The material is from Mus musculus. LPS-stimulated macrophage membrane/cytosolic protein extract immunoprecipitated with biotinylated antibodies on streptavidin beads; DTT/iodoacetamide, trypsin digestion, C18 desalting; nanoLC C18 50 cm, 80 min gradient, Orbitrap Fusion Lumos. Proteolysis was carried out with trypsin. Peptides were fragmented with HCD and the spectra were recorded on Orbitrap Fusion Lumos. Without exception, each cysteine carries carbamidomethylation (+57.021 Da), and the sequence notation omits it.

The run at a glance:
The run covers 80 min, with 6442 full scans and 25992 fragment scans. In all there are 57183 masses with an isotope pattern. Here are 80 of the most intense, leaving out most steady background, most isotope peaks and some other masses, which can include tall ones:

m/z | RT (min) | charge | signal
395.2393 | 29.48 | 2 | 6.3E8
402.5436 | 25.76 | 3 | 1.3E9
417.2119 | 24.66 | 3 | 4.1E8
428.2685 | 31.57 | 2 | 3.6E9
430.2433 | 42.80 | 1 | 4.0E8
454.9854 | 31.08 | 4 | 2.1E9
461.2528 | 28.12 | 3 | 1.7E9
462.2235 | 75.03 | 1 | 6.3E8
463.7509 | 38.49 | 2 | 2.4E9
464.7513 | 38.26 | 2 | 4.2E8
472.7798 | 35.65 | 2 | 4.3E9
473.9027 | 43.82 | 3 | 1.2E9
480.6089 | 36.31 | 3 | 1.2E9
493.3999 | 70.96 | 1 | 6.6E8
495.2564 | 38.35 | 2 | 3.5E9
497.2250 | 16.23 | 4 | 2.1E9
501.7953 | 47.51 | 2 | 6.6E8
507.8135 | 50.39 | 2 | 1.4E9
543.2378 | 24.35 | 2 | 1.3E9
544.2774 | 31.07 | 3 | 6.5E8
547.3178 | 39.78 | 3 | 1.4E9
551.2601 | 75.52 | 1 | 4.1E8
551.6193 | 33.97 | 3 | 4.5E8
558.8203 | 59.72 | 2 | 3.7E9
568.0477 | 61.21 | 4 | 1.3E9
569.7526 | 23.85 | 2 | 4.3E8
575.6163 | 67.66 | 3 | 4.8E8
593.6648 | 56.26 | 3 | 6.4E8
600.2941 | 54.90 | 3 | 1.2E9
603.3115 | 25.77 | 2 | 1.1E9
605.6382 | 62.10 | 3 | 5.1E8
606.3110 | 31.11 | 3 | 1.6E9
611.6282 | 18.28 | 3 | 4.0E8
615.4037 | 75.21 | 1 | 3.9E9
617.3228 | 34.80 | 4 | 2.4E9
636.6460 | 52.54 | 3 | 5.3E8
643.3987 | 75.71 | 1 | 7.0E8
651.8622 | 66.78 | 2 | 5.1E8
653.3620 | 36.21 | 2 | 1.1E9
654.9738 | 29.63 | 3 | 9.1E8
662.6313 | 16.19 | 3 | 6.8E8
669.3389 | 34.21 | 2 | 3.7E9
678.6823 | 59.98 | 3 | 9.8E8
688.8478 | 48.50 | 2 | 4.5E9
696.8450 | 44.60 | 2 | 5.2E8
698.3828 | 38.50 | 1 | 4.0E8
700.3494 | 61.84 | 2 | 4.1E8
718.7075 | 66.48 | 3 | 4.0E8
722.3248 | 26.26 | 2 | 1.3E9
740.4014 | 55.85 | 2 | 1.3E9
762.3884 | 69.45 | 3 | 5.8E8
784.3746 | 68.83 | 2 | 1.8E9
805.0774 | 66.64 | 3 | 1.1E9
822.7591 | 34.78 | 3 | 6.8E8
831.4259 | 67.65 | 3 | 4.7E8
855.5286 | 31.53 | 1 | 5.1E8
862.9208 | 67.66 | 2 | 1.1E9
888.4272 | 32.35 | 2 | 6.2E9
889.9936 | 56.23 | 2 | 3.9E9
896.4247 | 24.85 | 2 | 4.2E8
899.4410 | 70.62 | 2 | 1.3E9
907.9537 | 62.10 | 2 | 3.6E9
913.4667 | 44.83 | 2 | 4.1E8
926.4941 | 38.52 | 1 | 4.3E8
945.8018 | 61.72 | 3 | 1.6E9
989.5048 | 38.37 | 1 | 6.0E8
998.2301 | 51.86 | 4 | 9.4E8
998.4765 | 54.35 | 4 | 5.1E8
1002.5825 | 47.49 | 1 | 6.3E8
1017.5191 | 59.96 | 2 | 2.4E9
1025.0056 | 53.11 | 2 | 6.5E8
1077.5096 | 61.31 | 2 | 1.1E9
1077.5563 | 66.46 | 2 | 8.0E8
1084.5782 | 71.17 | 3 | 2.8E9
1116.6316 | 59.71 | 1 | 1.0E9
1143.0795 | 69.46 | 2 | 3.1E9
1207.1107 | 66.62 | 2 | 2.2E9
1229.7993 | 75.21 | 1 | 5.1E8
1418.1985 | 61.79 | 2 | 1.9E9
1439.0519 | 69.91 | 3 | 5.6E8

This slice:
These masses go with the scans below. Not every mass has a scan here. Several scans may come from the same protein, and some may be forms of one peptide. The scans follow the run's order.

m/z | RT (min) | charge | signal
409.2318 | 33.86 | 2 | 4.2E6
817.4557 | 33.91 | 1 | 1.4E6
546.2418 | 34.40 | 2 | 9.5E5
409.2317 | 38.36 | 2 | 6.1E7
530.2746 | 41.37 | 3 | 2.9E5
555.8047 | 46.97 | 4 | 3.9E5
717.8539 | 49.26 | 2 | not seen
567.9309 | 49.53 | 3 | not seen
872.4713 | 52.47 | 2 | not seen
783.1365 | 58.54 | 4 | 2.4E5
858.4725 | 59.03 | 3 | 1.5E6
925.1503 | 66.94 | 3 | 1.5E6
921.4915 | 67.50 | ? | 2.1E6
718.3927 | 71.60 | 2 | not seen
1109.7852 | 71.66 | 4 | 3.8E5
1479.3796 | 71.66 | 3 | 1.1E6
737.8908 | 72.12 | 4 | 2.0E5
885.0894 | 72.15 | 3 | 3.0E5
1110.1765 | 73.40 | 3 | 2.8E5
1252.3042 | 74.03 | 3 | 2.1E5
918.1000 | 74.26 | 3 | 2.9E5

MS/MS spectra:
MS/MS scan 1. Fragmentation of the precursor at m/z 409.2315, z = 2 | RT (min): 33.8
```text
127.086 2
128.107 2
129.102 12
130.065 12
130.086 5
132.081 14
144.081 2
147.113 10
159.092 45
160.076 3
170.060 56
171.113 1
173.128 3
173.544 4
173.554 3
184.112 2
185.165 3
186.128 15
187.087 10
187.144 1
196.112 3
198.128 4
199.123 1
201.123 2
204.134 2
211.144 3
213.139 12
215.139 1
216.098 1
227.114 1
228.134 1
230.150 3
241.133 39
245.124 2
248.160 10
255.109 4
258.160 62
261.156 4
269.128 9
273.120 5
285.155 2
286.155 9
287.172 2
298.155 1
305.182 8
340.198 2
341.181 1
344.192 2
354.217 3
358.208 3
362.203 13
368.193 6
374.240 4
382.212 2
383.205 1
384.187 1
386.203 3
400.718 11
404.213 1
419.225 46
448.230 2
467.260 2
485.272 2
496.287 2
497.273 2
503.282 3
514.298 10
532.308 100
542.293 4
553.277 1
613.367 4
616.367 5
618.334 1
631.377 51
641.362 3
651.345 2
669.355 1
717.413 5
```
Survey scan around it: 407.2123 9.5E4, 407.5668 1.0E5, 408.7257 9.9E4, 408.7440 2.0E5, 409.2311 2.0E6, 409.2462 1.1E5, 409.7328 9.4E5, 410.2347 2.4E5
Candidate: WVLNGTK [almost certain]
Source protein: Short-chain specific acyl-CoA dehydrogenase, mitochondrial (Acads, Q07417)
Fragment annotation:
| m/z | ion |
|---|---|
| 129.102 | y1-H2O |
| 130.086 | y1-NH3 |
| 147.113 | y1 |
| 159.092 | imm W |
| 228.134 | int LN |
| 230.150 | y2-H2O |
| 248.160 | y2 |
| 255.109 | int NGT-H2O |
| 258.160 | a2 |
| 273.120 | int NGT |
| 285.155 | int LNG |
| 286.155 | b2 |
| 287.172 | y3-H2O |
| 305.182 | y3 |
| 386.203 | int LNGT |
| 400.718 | p-NH3++ |
| 419.225 | y4 |
| 514.298 | y5-H2O |
| 532.308 | y5 |
| 553.277 | b5-NH3 |
| 613.367 | y6-H2O |
| 631.377 | y6 |

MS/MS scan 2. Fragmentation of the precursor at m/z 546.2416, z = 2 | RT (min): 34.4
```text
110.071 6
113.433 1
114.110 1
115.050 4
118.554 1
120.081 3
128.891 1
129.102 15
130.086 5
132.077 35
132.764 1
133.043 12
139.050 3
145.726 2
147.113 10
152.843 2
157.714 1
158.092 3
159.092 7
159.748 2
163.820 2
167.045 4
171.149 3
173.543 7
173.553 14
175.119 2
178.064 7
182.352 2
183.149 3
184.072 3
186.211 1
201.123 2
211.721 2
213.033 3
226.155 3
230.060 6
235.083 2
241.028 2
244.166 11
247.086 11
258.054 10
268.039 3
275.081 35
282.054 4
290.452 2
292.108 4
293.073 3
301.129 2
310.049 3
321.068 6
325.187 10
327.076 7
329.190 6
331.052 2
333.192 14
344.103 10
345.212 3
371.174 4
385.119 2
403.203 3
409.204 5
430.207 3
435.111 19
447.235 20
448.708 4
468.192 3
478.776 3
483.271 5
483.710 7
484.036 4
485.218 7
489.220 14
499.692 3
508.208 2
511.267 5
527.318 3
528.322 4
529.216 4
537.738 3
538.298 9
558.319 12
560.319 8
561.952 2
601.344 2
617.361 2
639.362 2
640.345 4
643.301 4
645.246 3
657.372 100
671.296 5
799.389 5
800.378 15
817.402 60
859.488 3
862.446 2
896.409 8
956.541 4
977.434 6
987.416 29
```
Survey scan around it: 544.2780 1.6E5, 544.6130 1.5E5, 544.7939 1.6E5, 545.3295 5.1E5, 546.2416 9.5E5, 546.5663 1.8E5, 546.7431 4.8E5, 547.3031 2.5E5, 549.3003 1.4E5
Candidate: NCCPLNWK [almost certain]
Source protein: C-type lectin domain family 4 member E (Clec4e, Q9R0Q8)
Fragment annotation:
| m/z | ion |
|---|---|
| 129.102 | y1-H2O |
| 130.086 | y1-NH3 |
| 133.043 | imm C(cam) |
| 147.113 | y1 |
| 159.092 | imm W |
| 247.086 | a2 |
| 258.054 | b2-NH3 |
| 275.081 | b2 |
| 293.073 | int CC-CO |
| 301.129 | int NW |
| 321.068 | int CC |
| 325.187 | int PLN |
| 329.190 | y5++ |
| 333.192 | y2 |
| 371.174 | int CPL |
| 409.204 | y6++ |
| 430.207 | y3-NH3 |
| 435.111 | b3 |
| 447.235 | y3 |
| 485.218 | int CPLN |
| 489.220 | y7++ |
| 511.267 | int PLNW |
| 560.319 | y4 |
| 640.345 | y5-NH3 |
| 645.246 | b5 |
| 657.372 | y5 |
| 800.378 | y6-NH3 |
| 817.402 | y6 |
| 977.434 | y7 |

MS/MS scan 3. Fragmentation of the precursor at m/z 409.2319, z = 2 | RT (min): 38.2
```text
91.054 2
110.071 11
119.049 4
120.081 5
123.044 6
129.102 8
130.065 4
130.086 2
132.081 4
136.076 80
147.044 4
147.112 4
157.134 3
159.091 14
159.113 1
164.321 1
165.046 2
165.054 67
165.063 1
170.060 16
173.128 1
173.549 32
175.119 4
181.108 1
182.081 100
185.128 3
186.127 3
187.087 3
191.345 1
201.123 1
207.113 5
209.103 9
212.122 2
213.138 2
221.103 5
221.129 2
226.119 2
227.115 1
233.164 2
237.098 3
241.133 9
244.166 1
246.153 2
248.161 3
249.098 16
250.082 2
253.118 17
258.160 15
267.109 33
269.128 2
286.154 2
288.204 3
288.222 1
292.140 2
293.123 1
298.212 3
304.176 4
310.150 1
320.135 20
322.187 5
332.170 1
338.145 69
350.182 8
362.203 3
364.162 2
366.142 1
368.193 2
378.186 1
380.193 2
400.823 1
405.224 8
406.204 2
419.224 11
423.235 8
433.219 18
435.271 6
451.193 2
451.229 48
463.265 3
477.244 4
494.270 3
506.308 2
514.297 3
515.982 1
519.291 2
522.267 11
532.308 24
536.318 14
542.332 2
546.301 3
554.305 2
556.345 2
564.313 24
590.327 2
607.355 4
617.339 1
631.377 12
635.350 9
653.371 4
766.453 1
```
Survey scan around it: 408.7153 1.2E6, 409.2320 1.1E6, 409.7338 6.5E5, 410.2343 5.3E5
The same precursor as scan 1, but 4 min later. The peaks in common include that scan's b2, y1, y2, y4, y5 and y6.
Candidate: WVLNGTK [more likely than not]
Source protein: Short-chain specific acyl-CoA dehydrogenase, mitochondrial (Acads, Q07417), if the peptide is right
Fragment annotation:
| m/z | ion |
|---|---|
| 129.102 | y1-H2O |
| 130.086 | y1-NH3 |
| 147.112 | y1 |
| 159.091 | imm W |
| 248.161 | y2 |
| 258.160 | a2 |
| 286.154 | b2 |
| 419.224 | y4 |
| 514.297 | y5-H2O |
| 532.308 | y5 |
| 631.377 | y6 |

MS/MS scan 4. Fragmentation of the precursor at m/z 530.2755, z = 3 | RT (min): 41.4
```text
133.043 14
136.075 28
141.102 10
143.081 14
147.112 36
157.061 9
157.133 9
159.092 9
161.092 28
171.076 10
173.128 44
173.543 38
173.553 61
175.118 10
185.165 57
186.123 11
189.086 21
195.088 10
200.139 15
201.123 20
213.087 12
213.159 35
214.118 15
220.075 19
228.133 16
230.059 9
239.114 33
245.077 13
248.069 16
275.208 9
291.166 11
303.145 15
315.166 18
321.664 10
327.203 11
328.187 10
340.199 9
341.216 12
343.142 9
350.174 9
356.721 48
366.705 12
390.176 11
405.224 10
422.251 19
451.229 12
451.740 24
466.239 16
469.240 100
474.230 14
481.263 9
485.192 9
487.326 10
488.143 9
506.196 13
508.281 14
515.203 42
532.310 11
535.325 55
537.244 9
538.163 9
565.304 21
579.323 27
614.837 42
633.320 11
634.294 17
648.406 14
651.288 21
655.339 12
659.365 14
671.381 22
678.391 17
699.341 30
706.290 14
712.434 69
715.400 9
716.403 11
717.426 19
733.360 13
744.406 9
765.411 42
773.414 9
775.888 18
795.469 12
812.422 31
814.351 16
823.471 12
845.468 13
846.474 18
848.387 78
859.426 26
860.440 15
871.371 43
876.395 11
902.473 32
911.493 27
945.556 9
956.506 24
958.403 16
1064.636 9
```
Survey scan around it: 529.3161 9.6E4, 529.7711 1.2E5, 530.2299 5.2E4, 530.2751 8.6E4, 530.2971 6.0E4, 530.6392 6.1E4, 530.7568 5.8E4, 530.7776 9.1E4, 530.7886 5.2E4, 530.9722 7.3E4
Candidate: CSIVNIHGAVLYDK [almost certain]
Source protein: Interferon-stimulated gene 20 kDa protein (Isg20, Q9JL16)
Fragment annotation:
| m/z | ion |
|---|---|
| 133.043 | a1 |
| 136.075 | imm Y |
| 147.112 | y1 |
| 220.075 | a2 |
| 230.059 | b2-H2O |
| 248.069 | b2 |
| 343.142 | b3-H2O |
| 451.740 | y8++ |
| 508.281 | y9++ |
| 565.304 | y10++ |
| 614.837 | y11++ |
| 655.339 | b12-H2O++ |
| 671.381 | y12++ |
| 765.411 | y7 |
| 902.473 | y8 |

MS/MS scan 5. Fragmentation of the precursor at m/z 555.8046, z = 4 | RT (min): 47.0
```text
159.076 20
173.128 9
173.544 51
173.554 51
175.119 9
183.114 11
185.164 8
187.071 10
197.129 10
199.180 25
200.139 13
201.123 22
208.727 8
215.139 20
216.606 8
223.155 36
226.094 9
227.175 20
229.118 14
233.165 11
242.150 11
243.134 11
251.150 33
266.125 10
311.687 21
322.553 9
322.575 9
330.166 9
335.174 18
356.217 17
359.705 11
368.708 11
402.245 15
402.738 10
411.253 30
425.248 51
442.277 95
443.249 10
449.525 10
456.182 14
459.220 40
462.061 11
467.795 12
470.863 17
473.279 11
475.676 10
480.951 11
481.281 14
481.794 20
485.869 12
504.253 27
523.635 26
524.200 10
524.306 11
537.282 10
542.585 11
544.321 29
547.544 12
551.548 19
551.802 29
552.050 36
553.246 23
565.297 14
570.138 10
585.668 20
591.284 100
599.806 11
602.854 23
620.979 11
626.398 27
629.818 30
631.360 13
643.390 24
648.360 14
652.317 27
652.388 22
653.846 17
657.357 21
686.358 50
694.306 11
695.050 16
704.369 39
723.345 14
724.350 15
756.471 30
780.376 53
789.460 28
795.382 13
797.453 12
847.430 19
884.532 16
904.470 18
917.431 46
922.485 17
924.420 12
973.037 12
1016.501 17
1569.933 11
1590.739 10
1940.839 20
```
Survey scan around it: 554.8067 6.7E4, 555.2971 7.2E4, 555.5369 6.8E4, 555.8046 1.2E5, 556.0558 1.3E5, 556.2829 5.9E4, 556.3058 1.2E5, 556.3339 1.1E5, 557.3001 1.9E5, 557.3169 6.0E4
Candidate: HIKDKNIIELVHQVSMGMK [almost certain]
Source protein: Tyrosine-protein kinase SYK (Syk, P48025)
Fragment annotation:
| m/z | ion |
|---|---|
| 223.155 | a2 |
| 251.150 | b2 |
| 311.687 | b5++ |
| 335.174 | y3 |
| 356.217 | int IIE |
| 359.705 | b6-H2O++ |
| 368.708 | b6++ |
| 402.245 | b10+++ |
| 425.248 | b7++ |
| 459.220 | y8++ |
| 473.279 | b8-NH3++ |
| 480.951 | b12+++ |
| 481.281 | b12+++ 13C |
| 481.794 | b8++ |
| 523.635 | b13+++ |
| 551.548 | p-NH3++++ |
| 551.802 | p-NH3++++ 13C |
| 552.050 | p-NH3++++ 13C2 |
| 553.246 | y5 |
| 565.297 | y10++ |
| 585.668 | b15+++ |
| 602.854 | b10++ |
| 629.818 | y11++ |
| 643.390 | b11-H2O++ |
| 648.360 | b17+++ |
| 652.317 | y6 |
| 652.388 | b11++ |
| 657.357 | y17+++ |
| 686.358 | y12++ |
| 695.050 | y18+++ |
| 780.376 | y7 |
| 917.431 | y8 |
| 1016.501 | y9 |

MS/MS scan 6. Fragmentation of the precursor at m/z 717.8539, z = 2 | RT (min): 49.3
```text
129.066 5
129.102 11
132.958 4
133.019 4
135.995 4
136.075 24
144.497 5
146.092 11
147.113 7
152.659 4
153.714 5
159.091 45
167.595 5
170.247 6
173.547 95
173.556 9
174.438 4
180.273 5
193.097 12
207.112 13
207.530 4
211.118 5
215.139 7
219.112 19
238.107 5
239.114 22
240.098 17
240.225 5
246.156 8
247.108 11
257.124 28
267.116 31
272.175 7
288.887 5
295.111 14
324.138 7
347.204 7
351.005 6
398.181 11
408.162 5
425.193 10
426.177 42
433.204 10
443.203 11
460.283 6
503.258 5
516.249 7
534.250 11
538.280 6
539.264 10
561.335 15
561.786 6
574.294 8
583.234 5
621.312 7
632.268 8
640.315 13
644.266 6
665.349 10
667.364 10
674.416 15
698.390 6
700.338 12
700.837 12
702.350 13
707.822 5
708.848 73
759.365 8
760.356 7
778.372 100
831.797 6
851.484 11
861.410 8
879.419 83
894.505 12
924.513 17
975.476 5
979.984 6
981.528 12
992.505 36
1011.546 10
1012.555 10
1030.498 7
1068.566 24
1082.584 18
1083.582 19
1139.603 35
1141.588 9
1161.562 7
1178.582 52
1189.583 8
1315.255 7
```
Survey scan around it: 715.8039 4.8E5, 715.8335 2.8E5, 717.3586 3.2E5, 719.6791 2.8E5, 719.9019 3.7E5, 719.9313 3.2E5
Candidate: QQWITPFTNGDK [almost certain]
Source protein: Short-chain specific acyl-CoA dehydrogenase, mitochondrial (Acads, Q07417)
Fragment annotation:
| m/z | ion |
|---|---|
| 129.102 | y1-H2O |
| 147.113 | y1 |
| 159.091 | imm W |
| 215.139 | int IT |
| 239.114 | b2-H2O |
| 240.098 | b2-NH3 |
| 257.124 | b2 |
| 425.193 | b3-H2O |
| 426.177 | b3-NH3 |
| 433.204 | y4 |
| 443.203 | b3 |
| 534.250 | y5 |
| 538.280 | b4-H2O |
| 539.264 | b4-NH3 |
| 632.268 | int PFTNGD |
| 640.315 | b5-NH3 |
| 708.848 | p-H2O++ |
| 760.356 | y7-H2O |
| 778.372 | y7 |
| 861.410 | y8-H2O |
| 879.419 | y8 |
| 975.476 | y9-NH3 |
| 992.505 | y9 |
| 1161.562 | y10-NH3 |
| 1178.582 | y10 |

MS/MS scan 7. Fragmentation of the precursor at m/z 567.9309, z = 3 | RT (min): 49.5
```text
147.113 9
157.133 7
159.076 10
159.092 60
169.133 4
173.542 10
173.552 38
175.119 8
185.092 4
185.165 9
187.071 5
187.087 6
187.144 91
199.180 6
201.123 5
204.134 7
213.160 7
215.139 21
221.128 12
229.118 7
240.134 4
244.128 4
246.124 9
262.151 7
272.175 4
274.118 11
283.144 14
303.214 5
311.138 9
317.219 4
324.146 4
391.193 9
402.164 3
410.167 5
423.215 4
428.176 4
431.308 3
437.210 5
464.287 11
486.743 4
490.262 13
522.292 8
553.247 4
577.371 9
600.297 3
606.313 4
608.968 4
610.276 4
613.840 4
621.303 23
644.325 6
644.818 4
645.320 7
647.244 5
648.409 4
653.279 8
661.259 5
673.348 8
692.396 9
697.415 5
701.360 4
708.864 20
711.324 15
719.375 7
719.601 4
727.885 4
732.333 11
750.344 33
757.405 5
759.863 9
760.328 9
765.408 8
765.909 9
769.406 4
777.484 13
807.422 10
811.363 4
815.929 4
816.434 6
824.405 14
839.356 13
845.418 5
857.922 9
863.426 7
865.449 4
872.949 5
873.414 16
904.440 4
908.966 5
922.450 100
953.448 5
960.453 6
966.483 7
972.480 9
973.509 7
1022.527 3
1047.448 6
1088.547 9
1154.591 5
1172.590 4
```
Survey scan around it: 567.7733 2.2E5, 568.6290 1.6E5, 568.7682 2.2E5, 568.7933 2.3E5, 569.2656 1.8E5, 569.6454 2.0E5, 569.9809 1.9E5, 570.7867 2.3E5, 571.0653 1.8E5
Candidate: WHNSQWLEMVESR [almost certain]
Source protein: Kinesin-associated protein 3 (Kifap3, P70188)
Fragment annotation:
| m/z | ion |
|---|---|
| 159.092 | imm W |
| 175.119 | y1 |
| 262.151 | y2 |
| 324.146 | b2 |
| 391.193 | y3 |
| 423.215 | y7-H2O++ |
| 490.262 | y4 |
| 621.303 | y5 |
| 653.279 | b5 |
| 732.333 | y6-H2O |
| 750.344 | y6 |
| 811.363 | a6 |
| 839.356 | b6 |
| 845.418 | y7-H2O |
| 863.426 | y7 |

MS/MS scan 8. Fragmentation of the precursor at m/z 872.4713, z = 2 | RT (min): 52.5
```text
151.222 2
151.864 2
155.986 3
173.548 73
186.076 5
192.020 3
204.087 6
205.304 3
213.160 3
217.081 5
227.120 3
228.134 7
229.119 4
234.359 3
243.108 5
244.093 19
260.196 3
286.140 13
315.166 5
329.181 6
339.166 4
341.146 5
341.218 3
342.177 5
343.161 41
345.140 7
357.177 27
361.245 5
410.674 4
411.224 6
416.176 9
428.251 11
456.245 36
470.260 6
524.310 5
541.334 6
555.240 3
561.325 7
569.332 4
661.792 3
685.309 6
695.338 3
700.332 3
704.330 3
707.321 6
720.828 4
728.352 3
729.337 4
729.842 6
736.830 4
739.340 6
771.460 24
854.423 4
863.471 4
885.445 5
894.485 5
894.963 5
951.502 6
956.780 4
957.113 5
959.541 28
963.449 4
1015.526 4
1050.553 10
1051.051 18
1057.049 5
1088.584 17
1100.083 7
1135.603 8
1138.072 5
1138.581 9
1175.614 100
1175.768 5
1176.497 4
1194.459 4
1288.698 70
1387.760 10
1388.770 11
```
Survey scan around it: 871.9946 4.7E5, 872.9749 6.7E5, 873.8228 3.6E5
Candidate: IDGAVISESTPIAETIK [almost certain]
Source protein: Lamina-associated polypeptide 2, isoforms beta/delta/epsilon/gamma (Tmpo, Q61029)
Fragment annotation:
| m/z | ion |
|---|---|
| 213.160 | int VI |
| 217.081 | int SE |
| 228.134 | int GAV |
| 229.119 | b2 |
| 244.093 | int DGA |
| 260.196 | y2 |
| 286.140 | b3 |
| 329.181 | a4 |
| 339.166 | b4-H2O |
| 341.218 | int GAVI |
| 343.161 | int DGAV |
| 357.177 | b4 |
| 361.245 | y3 |
| 411.224 | int PIAE |
| 428.251 | a5 |
| 456.245 | b5 |
| 541.334 | a6 |
| 561.325 | y5 |
| 569.332 | b6 |
| 771.460 | y7 |
| 854.423 | b9-H2O |
| 863.471 | p-H2O++ |
| 959.541 | y9 |
| 1088.584 | y10 |
| 1175.614 | y11 |
| 1288.698 | y12 |
| 1387.760 | y13 |
| 1388.770 | y13 13C |

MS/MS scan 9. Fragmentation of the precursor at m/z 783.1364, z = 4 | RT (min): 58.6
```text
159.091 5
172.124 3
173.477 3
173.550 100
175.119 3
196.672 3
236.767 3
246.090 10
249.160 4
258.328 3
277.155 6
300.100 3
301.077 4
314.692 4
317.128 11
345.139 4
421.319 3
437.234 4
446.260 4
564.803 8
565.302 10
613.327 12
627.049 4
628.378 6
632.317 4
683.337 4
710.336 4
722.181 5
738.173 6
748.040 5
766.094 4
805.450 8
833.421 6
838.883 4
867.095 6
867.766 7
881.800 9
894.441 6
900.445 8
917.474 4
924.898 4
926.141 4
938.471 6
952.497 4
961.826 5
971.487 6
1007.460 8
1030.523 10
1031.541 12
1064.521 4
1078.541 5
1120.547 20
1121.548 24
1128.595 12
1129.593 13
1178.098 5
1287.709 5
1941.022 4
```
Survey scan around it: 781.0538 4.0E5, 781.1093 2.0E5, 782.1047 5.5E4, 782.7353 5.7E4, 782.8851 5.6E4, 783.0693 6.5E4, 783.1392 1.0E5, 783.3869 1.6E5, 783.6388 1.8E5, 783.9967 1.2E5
Candidate: MNALTNELSNVEFHCGRAEDLVPGLVSR selected as M+1 [highly likely]
Source protein: tRNA (uracil-5-)-methyltransferase homolog A (Trmt2a, Q8BNV1)
Fragment annotation:
| m/z | ion |
|---|---|
| 175.119 | y1 |
| 246.090 | b2 |
| 300.100 | b3-NH3 |
| 314.692 | y6++ |
| 317.128 | b3 |
| 345.139 | int TNE |
| 628.378 | y6 |
| 748.040 | y20+++ |
| 833.421 | y15++ |
| 900.445 | y24+++ |
| 961.826 | y26+++ |
| 971.487 | y17++ |
| 1121.548 | y20++ |
| 1178.098 | y21++ |

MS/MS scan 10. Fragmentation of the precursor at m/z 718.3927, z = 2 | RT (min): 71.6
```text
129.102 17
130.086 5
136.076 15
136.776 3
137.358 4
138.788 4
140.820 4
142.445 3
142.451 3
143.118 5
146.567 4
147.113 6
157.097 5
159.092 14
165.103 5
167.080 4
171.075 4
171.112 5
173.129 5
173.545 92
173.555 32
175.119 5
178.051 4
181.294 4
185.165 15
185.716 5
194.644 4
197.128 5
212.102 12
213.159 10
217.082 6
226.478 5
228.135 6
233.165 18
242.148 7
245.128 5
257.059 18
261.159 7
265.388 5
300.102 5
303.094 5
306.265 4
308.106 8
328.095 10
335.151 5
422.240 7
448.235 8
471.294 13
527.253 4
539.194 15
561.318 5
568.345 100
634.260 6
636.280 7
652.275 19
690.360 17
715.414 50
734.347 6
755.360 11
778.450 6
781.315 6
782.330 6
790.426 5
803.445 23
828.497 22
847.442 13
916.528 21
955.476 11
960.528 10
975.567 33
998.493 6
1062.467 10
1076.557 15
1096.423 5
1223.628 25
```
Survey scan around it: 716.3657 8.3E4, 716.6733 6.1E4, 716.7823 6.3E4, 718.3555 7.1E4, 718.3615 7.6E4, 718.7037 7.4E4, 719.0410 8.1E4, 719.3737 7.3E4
Candidate: LVFCLLELLCR [almost certain]
Source protein: Gem-associated protein 5 (Gemin5, Q8BX17)
Fragment annotation:
| m/z | ion |
|---|---|
| 175.119 | y1 |
| 185.165 | a2 |
| 213.159 | b2 |
| 335.151 | y2 |
| 448.235 | y3 |
| 561.318 | y4 |
| 690.360 | y5 |
| 803.445 | y6 |
| 916.528 | y7 |
| 1076.557 | y8 |
| 1223.628 | y9 |

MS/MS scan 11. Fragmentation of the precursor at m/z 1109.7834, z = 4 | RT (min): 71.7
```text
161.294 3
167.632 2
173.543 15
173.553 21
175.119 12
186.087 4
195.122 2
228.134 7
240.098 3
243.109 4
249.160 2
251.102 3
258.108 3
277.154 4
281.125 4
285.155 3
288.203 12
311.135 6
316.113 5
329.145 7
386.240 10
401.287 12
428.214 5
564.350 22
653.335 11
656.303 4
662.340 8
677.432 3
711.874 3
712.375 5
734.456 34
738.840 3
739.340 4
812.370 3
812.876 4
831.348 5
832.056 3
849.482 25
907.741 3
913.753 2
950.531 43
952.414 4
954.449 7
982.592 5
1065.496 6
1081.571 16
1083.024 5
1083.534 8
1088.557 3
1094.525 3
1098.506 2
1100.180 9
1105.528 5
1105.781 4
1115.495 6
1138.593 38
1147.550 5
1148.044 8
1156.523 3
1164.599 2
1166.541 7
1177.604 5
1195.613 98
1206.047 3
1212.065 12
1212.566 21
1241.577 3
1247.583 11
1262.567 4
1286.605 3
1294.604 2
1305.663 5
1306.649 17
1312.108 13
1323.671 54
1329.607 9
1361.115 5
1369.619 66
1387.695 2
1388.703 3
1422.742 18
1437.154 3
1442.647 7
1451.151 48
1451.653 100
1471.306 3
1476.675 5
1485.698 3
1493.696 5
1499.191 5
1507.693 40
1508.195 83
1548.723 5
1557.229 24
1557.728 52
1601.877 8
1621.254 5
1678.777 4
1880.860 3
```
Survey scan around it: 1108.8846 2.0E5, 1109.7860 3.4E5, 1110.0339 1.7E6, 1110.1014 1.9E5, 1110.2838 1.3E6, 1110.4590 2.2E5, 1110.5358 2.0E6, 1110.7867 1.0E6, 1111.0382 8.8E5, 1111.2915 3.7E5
Candidate: (ac)-AGSAVDSANHLTYFFGNITREEAEDYLVQGGMTDGLYLLR [almost certain]
Source protein: Tyrosine-protein kinase SYK (Syk, P48025)
Fragment annotation:
| m/z | ion |
|---|---|
| 175.119 | y1 |
| 186.087 | int AN |
| 228.134 | int NI |
| 240.098 | b3-H2O |
| 243.109 | int QGG |
| 249.160 | int YL-CO |
| 258.108 | b3 |
| 277.154 | int YL |
| 285.155 | int GNI |
| 288.203 | y2 |
| 311.135 | b4-H2O |
| 316.113 | int AED |
| 329.145 | b4 |
| 401.287 | y3 |
| 428.214 | b5 |
| 564.350 | y4 |
| 653.335 | y12-H2O++ |
| 656.303 | b13-H2O++ |
| 662.340 | y12++ |
| 677.432 | y5 |
| 711.874 | y13++ |
| 734.456 | y6 |
| 738.840 | b14++ |
| 739.340 | b14++ 13C |
| 812.370 | b15++ |
| 812.876 | b15++ 13C |
| 832.056 | b23+++ |
| 849.482 | y7 |
| 950.531 | y8 |
| 952.414 | b10 |
| 954.449 | b18++ |
| 1065.496 | b11 |
| 1081.571 | y9 |
| 1083.024 | b20++ |
| 1083.534 | b20++ 13C |
| 1100.180 | b30+++ |
| 1105.528 | p-NH3++++ |
| 1105.781 | p-NH3++++ 13C |
| 1138.593 | y10 |
| 1147.550 | b21++ |
| 1148.044 | b21++ 13C |
| 1166.541 | b12 |
| 1177.604 | y11-H2O |
| 1195.613 | y11 |
| 1212.065 | b22++ |
| 1212.566 | b22++ 13C |
| 1247.583 | b23++ |
| 1305.663 | y12-H2O |
| 1306.649 | y12-NH3 |
| 1312.108 | b24++ |
| 1323.671 | y12 |
| 1329.607 | b13 |
| 1361.115 | b25-NH3++ |
| 1369.619 | b25++ |
| 1422.742 | y13 |
| 1442.647 | b26-NH3++ |
| 1451.151 | b26++ |
| 1451.653 | b26++ 13C |
| 1476.675 | b14 |
| 1499.191 | b27-NH3++ |
| 1507.693 | b27++ |
| 1508.195 | b27++ 13C |
| 1548.723 | b28-NH3++ |
| 1557.229 | b28++ |
| 1557.728 | b28++ 13C |
| 1621.254 | b29++ |

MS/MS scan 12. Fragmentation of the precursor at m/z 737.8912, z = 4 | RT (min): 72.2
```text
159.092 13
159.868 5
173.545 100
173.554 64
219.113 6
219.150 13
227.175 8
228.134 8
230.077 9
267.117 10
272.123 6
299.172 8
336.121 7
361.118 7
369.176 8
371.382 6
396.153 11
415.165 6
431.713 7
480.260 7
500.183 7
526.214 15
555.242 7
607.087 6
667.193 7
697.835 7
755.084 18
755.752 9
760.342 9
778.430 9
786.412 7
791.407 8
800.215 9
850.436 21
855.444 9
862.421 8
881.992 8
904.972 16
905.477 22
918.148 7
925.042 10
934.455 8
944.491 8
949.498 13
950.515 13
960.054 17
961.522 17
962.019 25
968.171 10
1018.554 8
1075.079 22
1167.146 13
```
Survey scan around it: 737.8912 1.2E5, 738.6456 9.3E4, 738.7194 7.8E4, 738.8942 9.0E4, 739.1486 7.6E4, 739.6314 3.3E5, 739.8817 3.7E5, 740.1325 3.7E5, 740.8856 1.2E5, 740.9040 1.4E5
Candidate: GVDNMVAINLIVQHIQDILNGDLCKR [highly likely]
Source protein: Uridine-cytidine kinase 1 (Uck1, P52623)
Fragment annotation:
| m/z | ion |
|---|---|
| 272.123 | b3 |
| 431.713 | y7++ |
| 500.183 | b5-NH3 |
| 778.430 | y20+++ |
| 791.407 | y13++ |
| 855.444 | y14++ |
| 862.421 | y7 |
| 904.972 | y15++ |
| 905.477 | y15++ 13C |
| 961.522 | y16++ |
| 962.019 | y16++ 13C |
| 1075.079 | y18++ |
| 1167.146 | y20++ |

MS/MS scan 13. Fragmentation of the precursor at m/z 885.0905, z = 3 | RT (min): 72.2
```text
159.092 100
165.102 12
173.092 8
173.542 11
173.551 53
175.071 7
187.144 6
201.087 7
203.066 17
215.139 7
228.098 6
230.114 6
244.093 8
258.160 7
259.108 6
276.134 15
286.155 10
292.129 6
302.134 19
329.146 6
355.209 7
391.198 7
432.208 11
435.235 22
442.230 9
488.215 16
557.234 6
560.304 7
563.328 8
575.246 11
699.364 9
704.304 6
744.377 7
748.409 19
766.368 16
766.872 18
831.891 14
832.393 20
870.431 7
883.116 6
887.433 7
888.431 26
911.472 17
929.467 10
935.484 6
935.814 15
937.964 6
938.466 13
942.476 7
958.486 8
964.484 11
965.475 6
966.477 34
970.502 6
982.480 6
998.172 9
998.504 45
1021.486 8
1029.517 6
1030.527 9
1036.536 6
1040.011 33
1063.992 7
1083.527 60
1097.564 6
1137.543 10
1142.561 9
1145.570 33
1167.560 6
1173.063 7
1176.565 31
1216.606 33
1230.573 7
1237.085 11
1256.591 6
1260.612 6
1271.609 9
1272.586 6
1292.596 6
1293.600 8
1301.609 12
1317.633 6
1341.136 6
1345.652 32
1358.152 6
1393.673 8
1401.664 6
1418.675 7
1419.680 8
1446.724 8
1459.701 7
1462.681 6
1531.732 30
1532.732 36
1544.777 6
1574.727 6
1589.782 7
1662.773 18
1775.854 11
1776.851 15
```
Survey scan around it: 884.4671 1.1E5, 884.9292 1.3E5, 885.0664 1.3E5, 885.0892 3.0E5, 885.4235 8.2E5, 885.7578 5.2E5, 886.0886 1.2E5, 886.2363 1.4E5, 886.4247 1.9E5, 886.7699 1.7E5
Candidate: SDVWSFGVLMWEAFSYGQKPYR [almost certain]
Source protein: Tyrosine-protein kinase SYK (Syk, P48025)
Fragment annotation:
| m/z | ion |
|---|---|
| 159.092 | imm W |
| 173.092 | int EA-CO |
| 175.071 | a2 |
| 201.087 | int EA |
| 203.066 | b2 |
| 258.160 | int VW-CO |
| 286.155 | int VW |
| 292.129 | int SFG |
| 302.134 | b3 |
| 391.198 | int SFGV |
| 435.235 | y3 |
| 488.215 | b4 |
| 557.234 | b5-H2O |
| 563.328 | y4 |
| 575.246 | b5 |
| 704.304 | b6-H2O |
| 748.409 | y6 |
| 766.368 | y12++ |
| 766.872 | y12++ 13C |
| 831.891 | y13++ |
| 832.393 | y13++ 13C |
| 888.431 | y14++ |
| 911.472 | y7 |
| 937.964 | y15++ |
| 938.466 | y15++ 13C |
| 966.477 | y16++ |
| 998.504 | y8 |
| 1040.011 | y17++ |
| 1083.527 | y18++ |
| 1145.570 | y9 |
| 1167.560 | y19-H2O++ |
| 1176.565 | y19++ |
| 1216.606 | y10 |
| 1345.652 | y11 |
| 1531.732 | y12 |
| 1532.732 | y12 13C |
| 1662.773 | y13 |
| 1775.854 | y14 |
| 1776.851 | y14 13C |

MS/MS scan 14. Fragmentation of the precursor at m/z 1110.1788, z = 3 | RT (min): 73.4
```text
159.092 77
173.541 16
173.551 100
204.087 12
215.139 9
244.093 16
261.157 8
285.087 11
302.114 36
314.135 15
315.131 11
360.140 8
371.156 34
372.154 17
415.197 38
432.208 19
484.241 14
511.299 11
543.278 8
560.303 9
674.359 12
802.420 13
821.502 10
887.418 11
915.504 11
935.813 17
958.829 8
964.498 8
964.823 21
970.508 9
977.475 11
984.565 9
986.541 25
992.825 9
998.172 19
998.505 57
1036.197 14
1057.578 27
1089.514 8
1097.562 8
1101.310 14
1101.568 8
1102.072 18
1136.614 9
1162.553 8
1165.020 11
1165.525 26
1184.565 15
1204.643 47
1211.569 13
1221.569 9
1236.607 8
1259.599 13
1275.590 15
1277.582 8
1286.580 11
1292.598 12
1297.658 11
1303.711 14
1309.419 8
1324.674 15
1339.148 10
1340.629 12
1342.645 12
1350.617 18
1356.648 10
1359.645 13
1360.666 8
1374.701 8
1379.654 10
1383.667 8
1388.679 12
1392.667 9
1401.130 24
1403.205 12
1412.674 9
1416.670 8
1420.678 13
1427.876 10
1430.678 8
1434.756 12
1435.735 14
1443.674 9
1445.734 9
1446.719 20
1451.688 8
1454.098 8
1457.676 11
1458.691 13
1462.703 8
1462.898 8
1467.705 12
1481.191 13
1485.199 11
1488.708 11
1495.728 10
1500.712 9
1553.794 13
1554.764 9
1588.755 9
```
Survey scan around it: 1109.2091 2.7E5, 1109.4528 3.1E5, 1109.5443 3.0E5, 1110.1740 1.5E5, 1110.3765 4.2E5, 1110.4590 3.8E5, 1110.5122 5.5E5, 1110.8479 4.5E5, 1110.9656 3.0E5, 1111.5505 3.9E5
Candidate: WDLLTEEIDCTEEEMMVFAALQYHINK [almost certain]
Source protein: Fermitin family homolog 3 (Fermt3, Q8K1B8)
Fragment annotation:
| m/z | ion |
|---|---|
| 159.092 | imm W |
| 261.157 | y2 |
| 302.114 | b2 |
| 360.140 | int TEE |
| 415.197 | b3 |
| 511.299 | y4 |
| 674.359 | y5 |
| 802.420 | y6 |
| 887.418 | b7 |
| 915.504 | y7 |
| 986.541 | y8 |
| 1057.578 | y9 |
| 1165.020 | y19++ |
| 1165.525 | y19++ 13C |
| 1204.643 | y10 |
| 1221.569 | y20++ |
| 1277.582 | y21-NH3++ |
| 1303.711 | y11 |
| 1350.617 | y22++ |
| 1401.130 | y23++ |
| 1434.756 | y12 |
| 1457.676 | y24++ |

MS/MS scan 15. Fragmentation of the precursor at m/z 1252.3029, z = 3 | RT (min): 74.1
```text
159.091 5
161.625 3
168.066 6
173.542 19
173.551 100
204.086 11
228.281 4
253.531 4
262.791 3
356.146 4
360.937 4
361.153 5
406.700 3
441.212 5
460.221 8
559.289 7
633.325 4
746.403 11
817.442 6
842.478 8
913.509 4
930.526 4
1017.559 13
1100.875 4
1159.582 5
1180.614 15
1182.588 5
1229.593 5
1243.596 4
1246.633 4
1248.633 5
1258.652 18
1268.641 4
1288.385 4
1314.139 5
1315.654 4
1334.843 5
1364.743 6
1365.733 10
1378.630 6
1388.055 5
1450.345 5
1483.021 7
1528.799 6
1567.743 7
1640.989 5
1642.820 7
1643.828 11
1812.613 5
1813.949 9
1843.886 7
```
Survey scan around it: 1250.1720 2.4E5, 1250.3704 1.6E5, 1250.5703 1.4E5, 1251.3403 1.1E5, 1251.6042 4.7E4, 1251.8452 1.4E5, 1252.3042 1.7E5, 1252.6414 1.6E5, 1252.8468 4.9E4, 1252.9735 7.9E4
Candidate: KMGELGLLAMDVPEELSGAGLDYLAYSIALEEISR selected as M+1 [highly likely]
Source protein: Short-chain specific acyl-CoA dehydrogenase, mitochondrial (Acads, Q07417)
Fragment annotation:
| m/z | ion |
|---|---|
| 356.146 | int PEE |
| 559.289 | b5 |
| 633.325 | y5 |
| 746.403 | y6 |
| 817.442 | y7 |
| 842.478 | b8 |
| 913.509 | b9 |
| 930.526 | y8 |
| 1017.559 | y9 |
| 1159.582 | b11 |
| 1180.614 | y10 |
| 1243.596 | b24-NH3++ |
| 1248.633 | y23++ |
| 1258.652 | b12 |
| 1364.743 | y12 |
| 1642.820 | y14 |
| 1643.828 | y14 13C |

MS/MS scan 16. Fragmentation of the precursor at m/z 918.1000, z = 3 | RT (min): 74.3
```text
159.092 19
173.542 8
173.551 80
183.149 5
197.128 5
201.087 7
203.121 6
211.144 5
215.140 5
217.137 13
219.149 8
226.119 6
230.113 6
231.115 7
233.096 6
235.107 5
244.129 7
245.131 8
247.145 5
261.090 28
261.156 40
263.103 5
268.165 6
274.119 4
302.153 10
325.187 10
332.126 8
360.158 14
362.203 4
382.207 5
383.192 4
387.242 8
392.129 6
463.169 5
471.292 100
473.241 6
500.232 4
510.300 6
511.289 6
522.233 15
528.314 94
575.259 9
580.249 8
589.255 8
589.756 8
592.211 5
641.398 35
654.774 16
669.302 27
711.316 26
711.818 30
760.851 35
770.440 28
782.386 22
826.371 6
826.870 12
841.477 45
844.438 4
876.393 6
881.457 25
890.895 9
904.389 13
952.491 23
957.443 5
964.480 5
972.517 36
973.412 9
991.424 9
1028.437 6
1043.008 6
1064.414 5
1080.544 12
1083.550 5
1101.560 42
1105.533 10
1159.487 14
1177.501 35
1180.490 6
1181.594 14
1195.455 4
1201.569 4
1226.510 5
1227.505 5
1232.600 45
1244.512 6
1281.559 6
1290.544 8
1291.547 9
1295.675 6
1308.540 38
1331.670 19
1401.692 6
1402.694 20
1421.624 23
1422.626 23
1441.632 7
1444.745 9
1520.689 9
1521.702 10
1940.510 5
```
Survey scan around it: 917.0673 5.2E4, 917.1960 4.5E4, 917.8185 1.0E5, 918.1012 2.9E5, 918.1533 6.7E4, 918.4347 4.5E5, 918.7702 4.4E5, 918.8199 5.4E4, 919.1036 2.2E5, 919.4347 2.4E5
Candidate: MIGICEAESWMLVMEMAELGPLNK [almost certain]
Source protein: Tyrosine-protein kinase SYK (Syk, P48025)
Fragment annotation:
| m/z | ion |
|---|---|
| 159.092 | imm W |
| 183.149 | int PL-CO |
| 201.087 | int EA |
| 203.121 | int VM-CO |
| 211.144 | int PL |
| 217.137 | a2 |
| 231.115 | int VM |
| 233.096 | int ME-CO |
| 244.129 | y2-NH3 |
| 245.131 | b2 |
| 261.090 | int ME |
| 261.156 | y2 |
| 268.165 | int LGP |
| 274.119 | int SW |
| 302.153 | b3 |
| 325.187 | int PLN |
| 332.126 | int EMA |
| 360.158 | int VME |
| 382.207 | int GPLN |
| 392.129 | int MEM |
| 463.169 | int MEMA |
| 471.292 | y4 |
| 473.241 | int LVME |
| 511.289 | y5-NH3 |
| 528.314 | y5 |
| 641.398 | y6 |
| 770.440 | y7 |
| 841.477 | y8 |
| 876.393 | a8 |
| 904.389 | b8 |
| 972.517 | y9 |
| 973.412 | b9-H2O |
| 991.424 | b9 |
| 1083.550 | y10-H2O |
| 1101.560 | y10 |
| 1159.487 | b10-H2O |
| 1177.501 | b10 |
| 1232.600 | y11 |
| 1308.540 | b11 |
| 1331.670 | y12 |
| 1421.624 | b12 |
| 1422.626 | b12 13C |
| 1444.745 | y13 |
| 1520.689 | b13 |
| 1521.702 | b13 13C |

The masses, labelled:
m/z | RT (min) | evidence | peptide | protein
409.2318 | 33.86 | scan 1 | WVLNGTK | Acads
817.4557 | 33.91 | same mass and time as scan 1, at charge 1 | WVLNGTK | Acads
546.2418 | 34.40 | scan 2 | NCCPLNWK | Clec4e
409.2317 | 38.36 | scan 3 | WVLNGTK (uncertain) | Acads, if the peptide is right
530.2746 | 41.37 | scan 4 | CSIVNIHGAVLYDK | Isg20
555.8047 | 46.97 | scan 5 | HIKDKNIIELVHQVSMGMK | Syk
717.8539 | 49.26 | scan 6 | QQWITPFTNGDK | Acads
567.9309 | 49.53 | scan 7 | WHNSQWLEMVESR | Kifap3
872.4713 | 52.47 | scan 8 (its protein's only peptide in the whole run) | IDGAVISESTPIAETIK | Tmpo (rests on one peptide)
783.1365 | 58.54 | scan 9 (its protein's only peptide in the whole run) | MNALTNELSNVEFHCGRAEDLVPGLVSR selected as M+1 | Trmt2a (rests on one peptide)
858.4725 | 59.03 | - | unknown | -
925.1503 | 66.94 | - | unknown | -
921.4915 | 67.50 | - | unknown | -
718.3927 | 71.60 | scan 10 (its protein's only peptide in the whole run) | LVFCLLELLCR | Gemin5 (rests on one peptide)
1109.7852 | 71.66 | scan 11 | (ac)-AGSAVDSANHLTYFFGNITREEAEDYLVQGGMTDGLYLLR | Syk
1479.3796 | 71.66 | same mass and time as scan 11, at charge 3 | (ac)-AGSAVDSANHLTYFFGNITREEAEDYLVQGGMTDGLYLLR | Syk
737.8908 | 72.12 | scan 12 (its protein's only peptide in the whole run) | GVDNMVAINLIVQHIQDILNGDLCKR | Uck1 (rests on one peptide)
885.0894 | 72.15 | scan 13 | SDVWSFGVLMWEAFSYGQKPYR | Syk
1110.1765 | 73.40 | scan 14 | WDLLTEEIDCTEEEMMVFAALQYHINK | Fermt3
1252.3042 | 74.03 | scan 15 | KMGELGLLAMDVPEELSGAGLDYLAYSIALEEISR selected as M+1 | Acads
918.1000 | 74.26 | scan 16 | MIGICEAESWMLVMEMAELGPLNK | Syk

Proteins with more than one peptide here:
- Scans 1, 6 and 15: 3 peptides of Short-chain specific acyl-CoA dehydrogenase, mitochondrial (Acads, Q07417). These scans cover residues 73-107, 137-148 and 177-183 of its 412 residues. Scan 3 may belong here too.
- Scans 5, 11, 13 and 16: 4 peptides of Tyrosine-protein kinase SYK (Syk, P48025). These scans cover residues 2-41, 429-452, 459-477 and 547-568 of its 629 residues.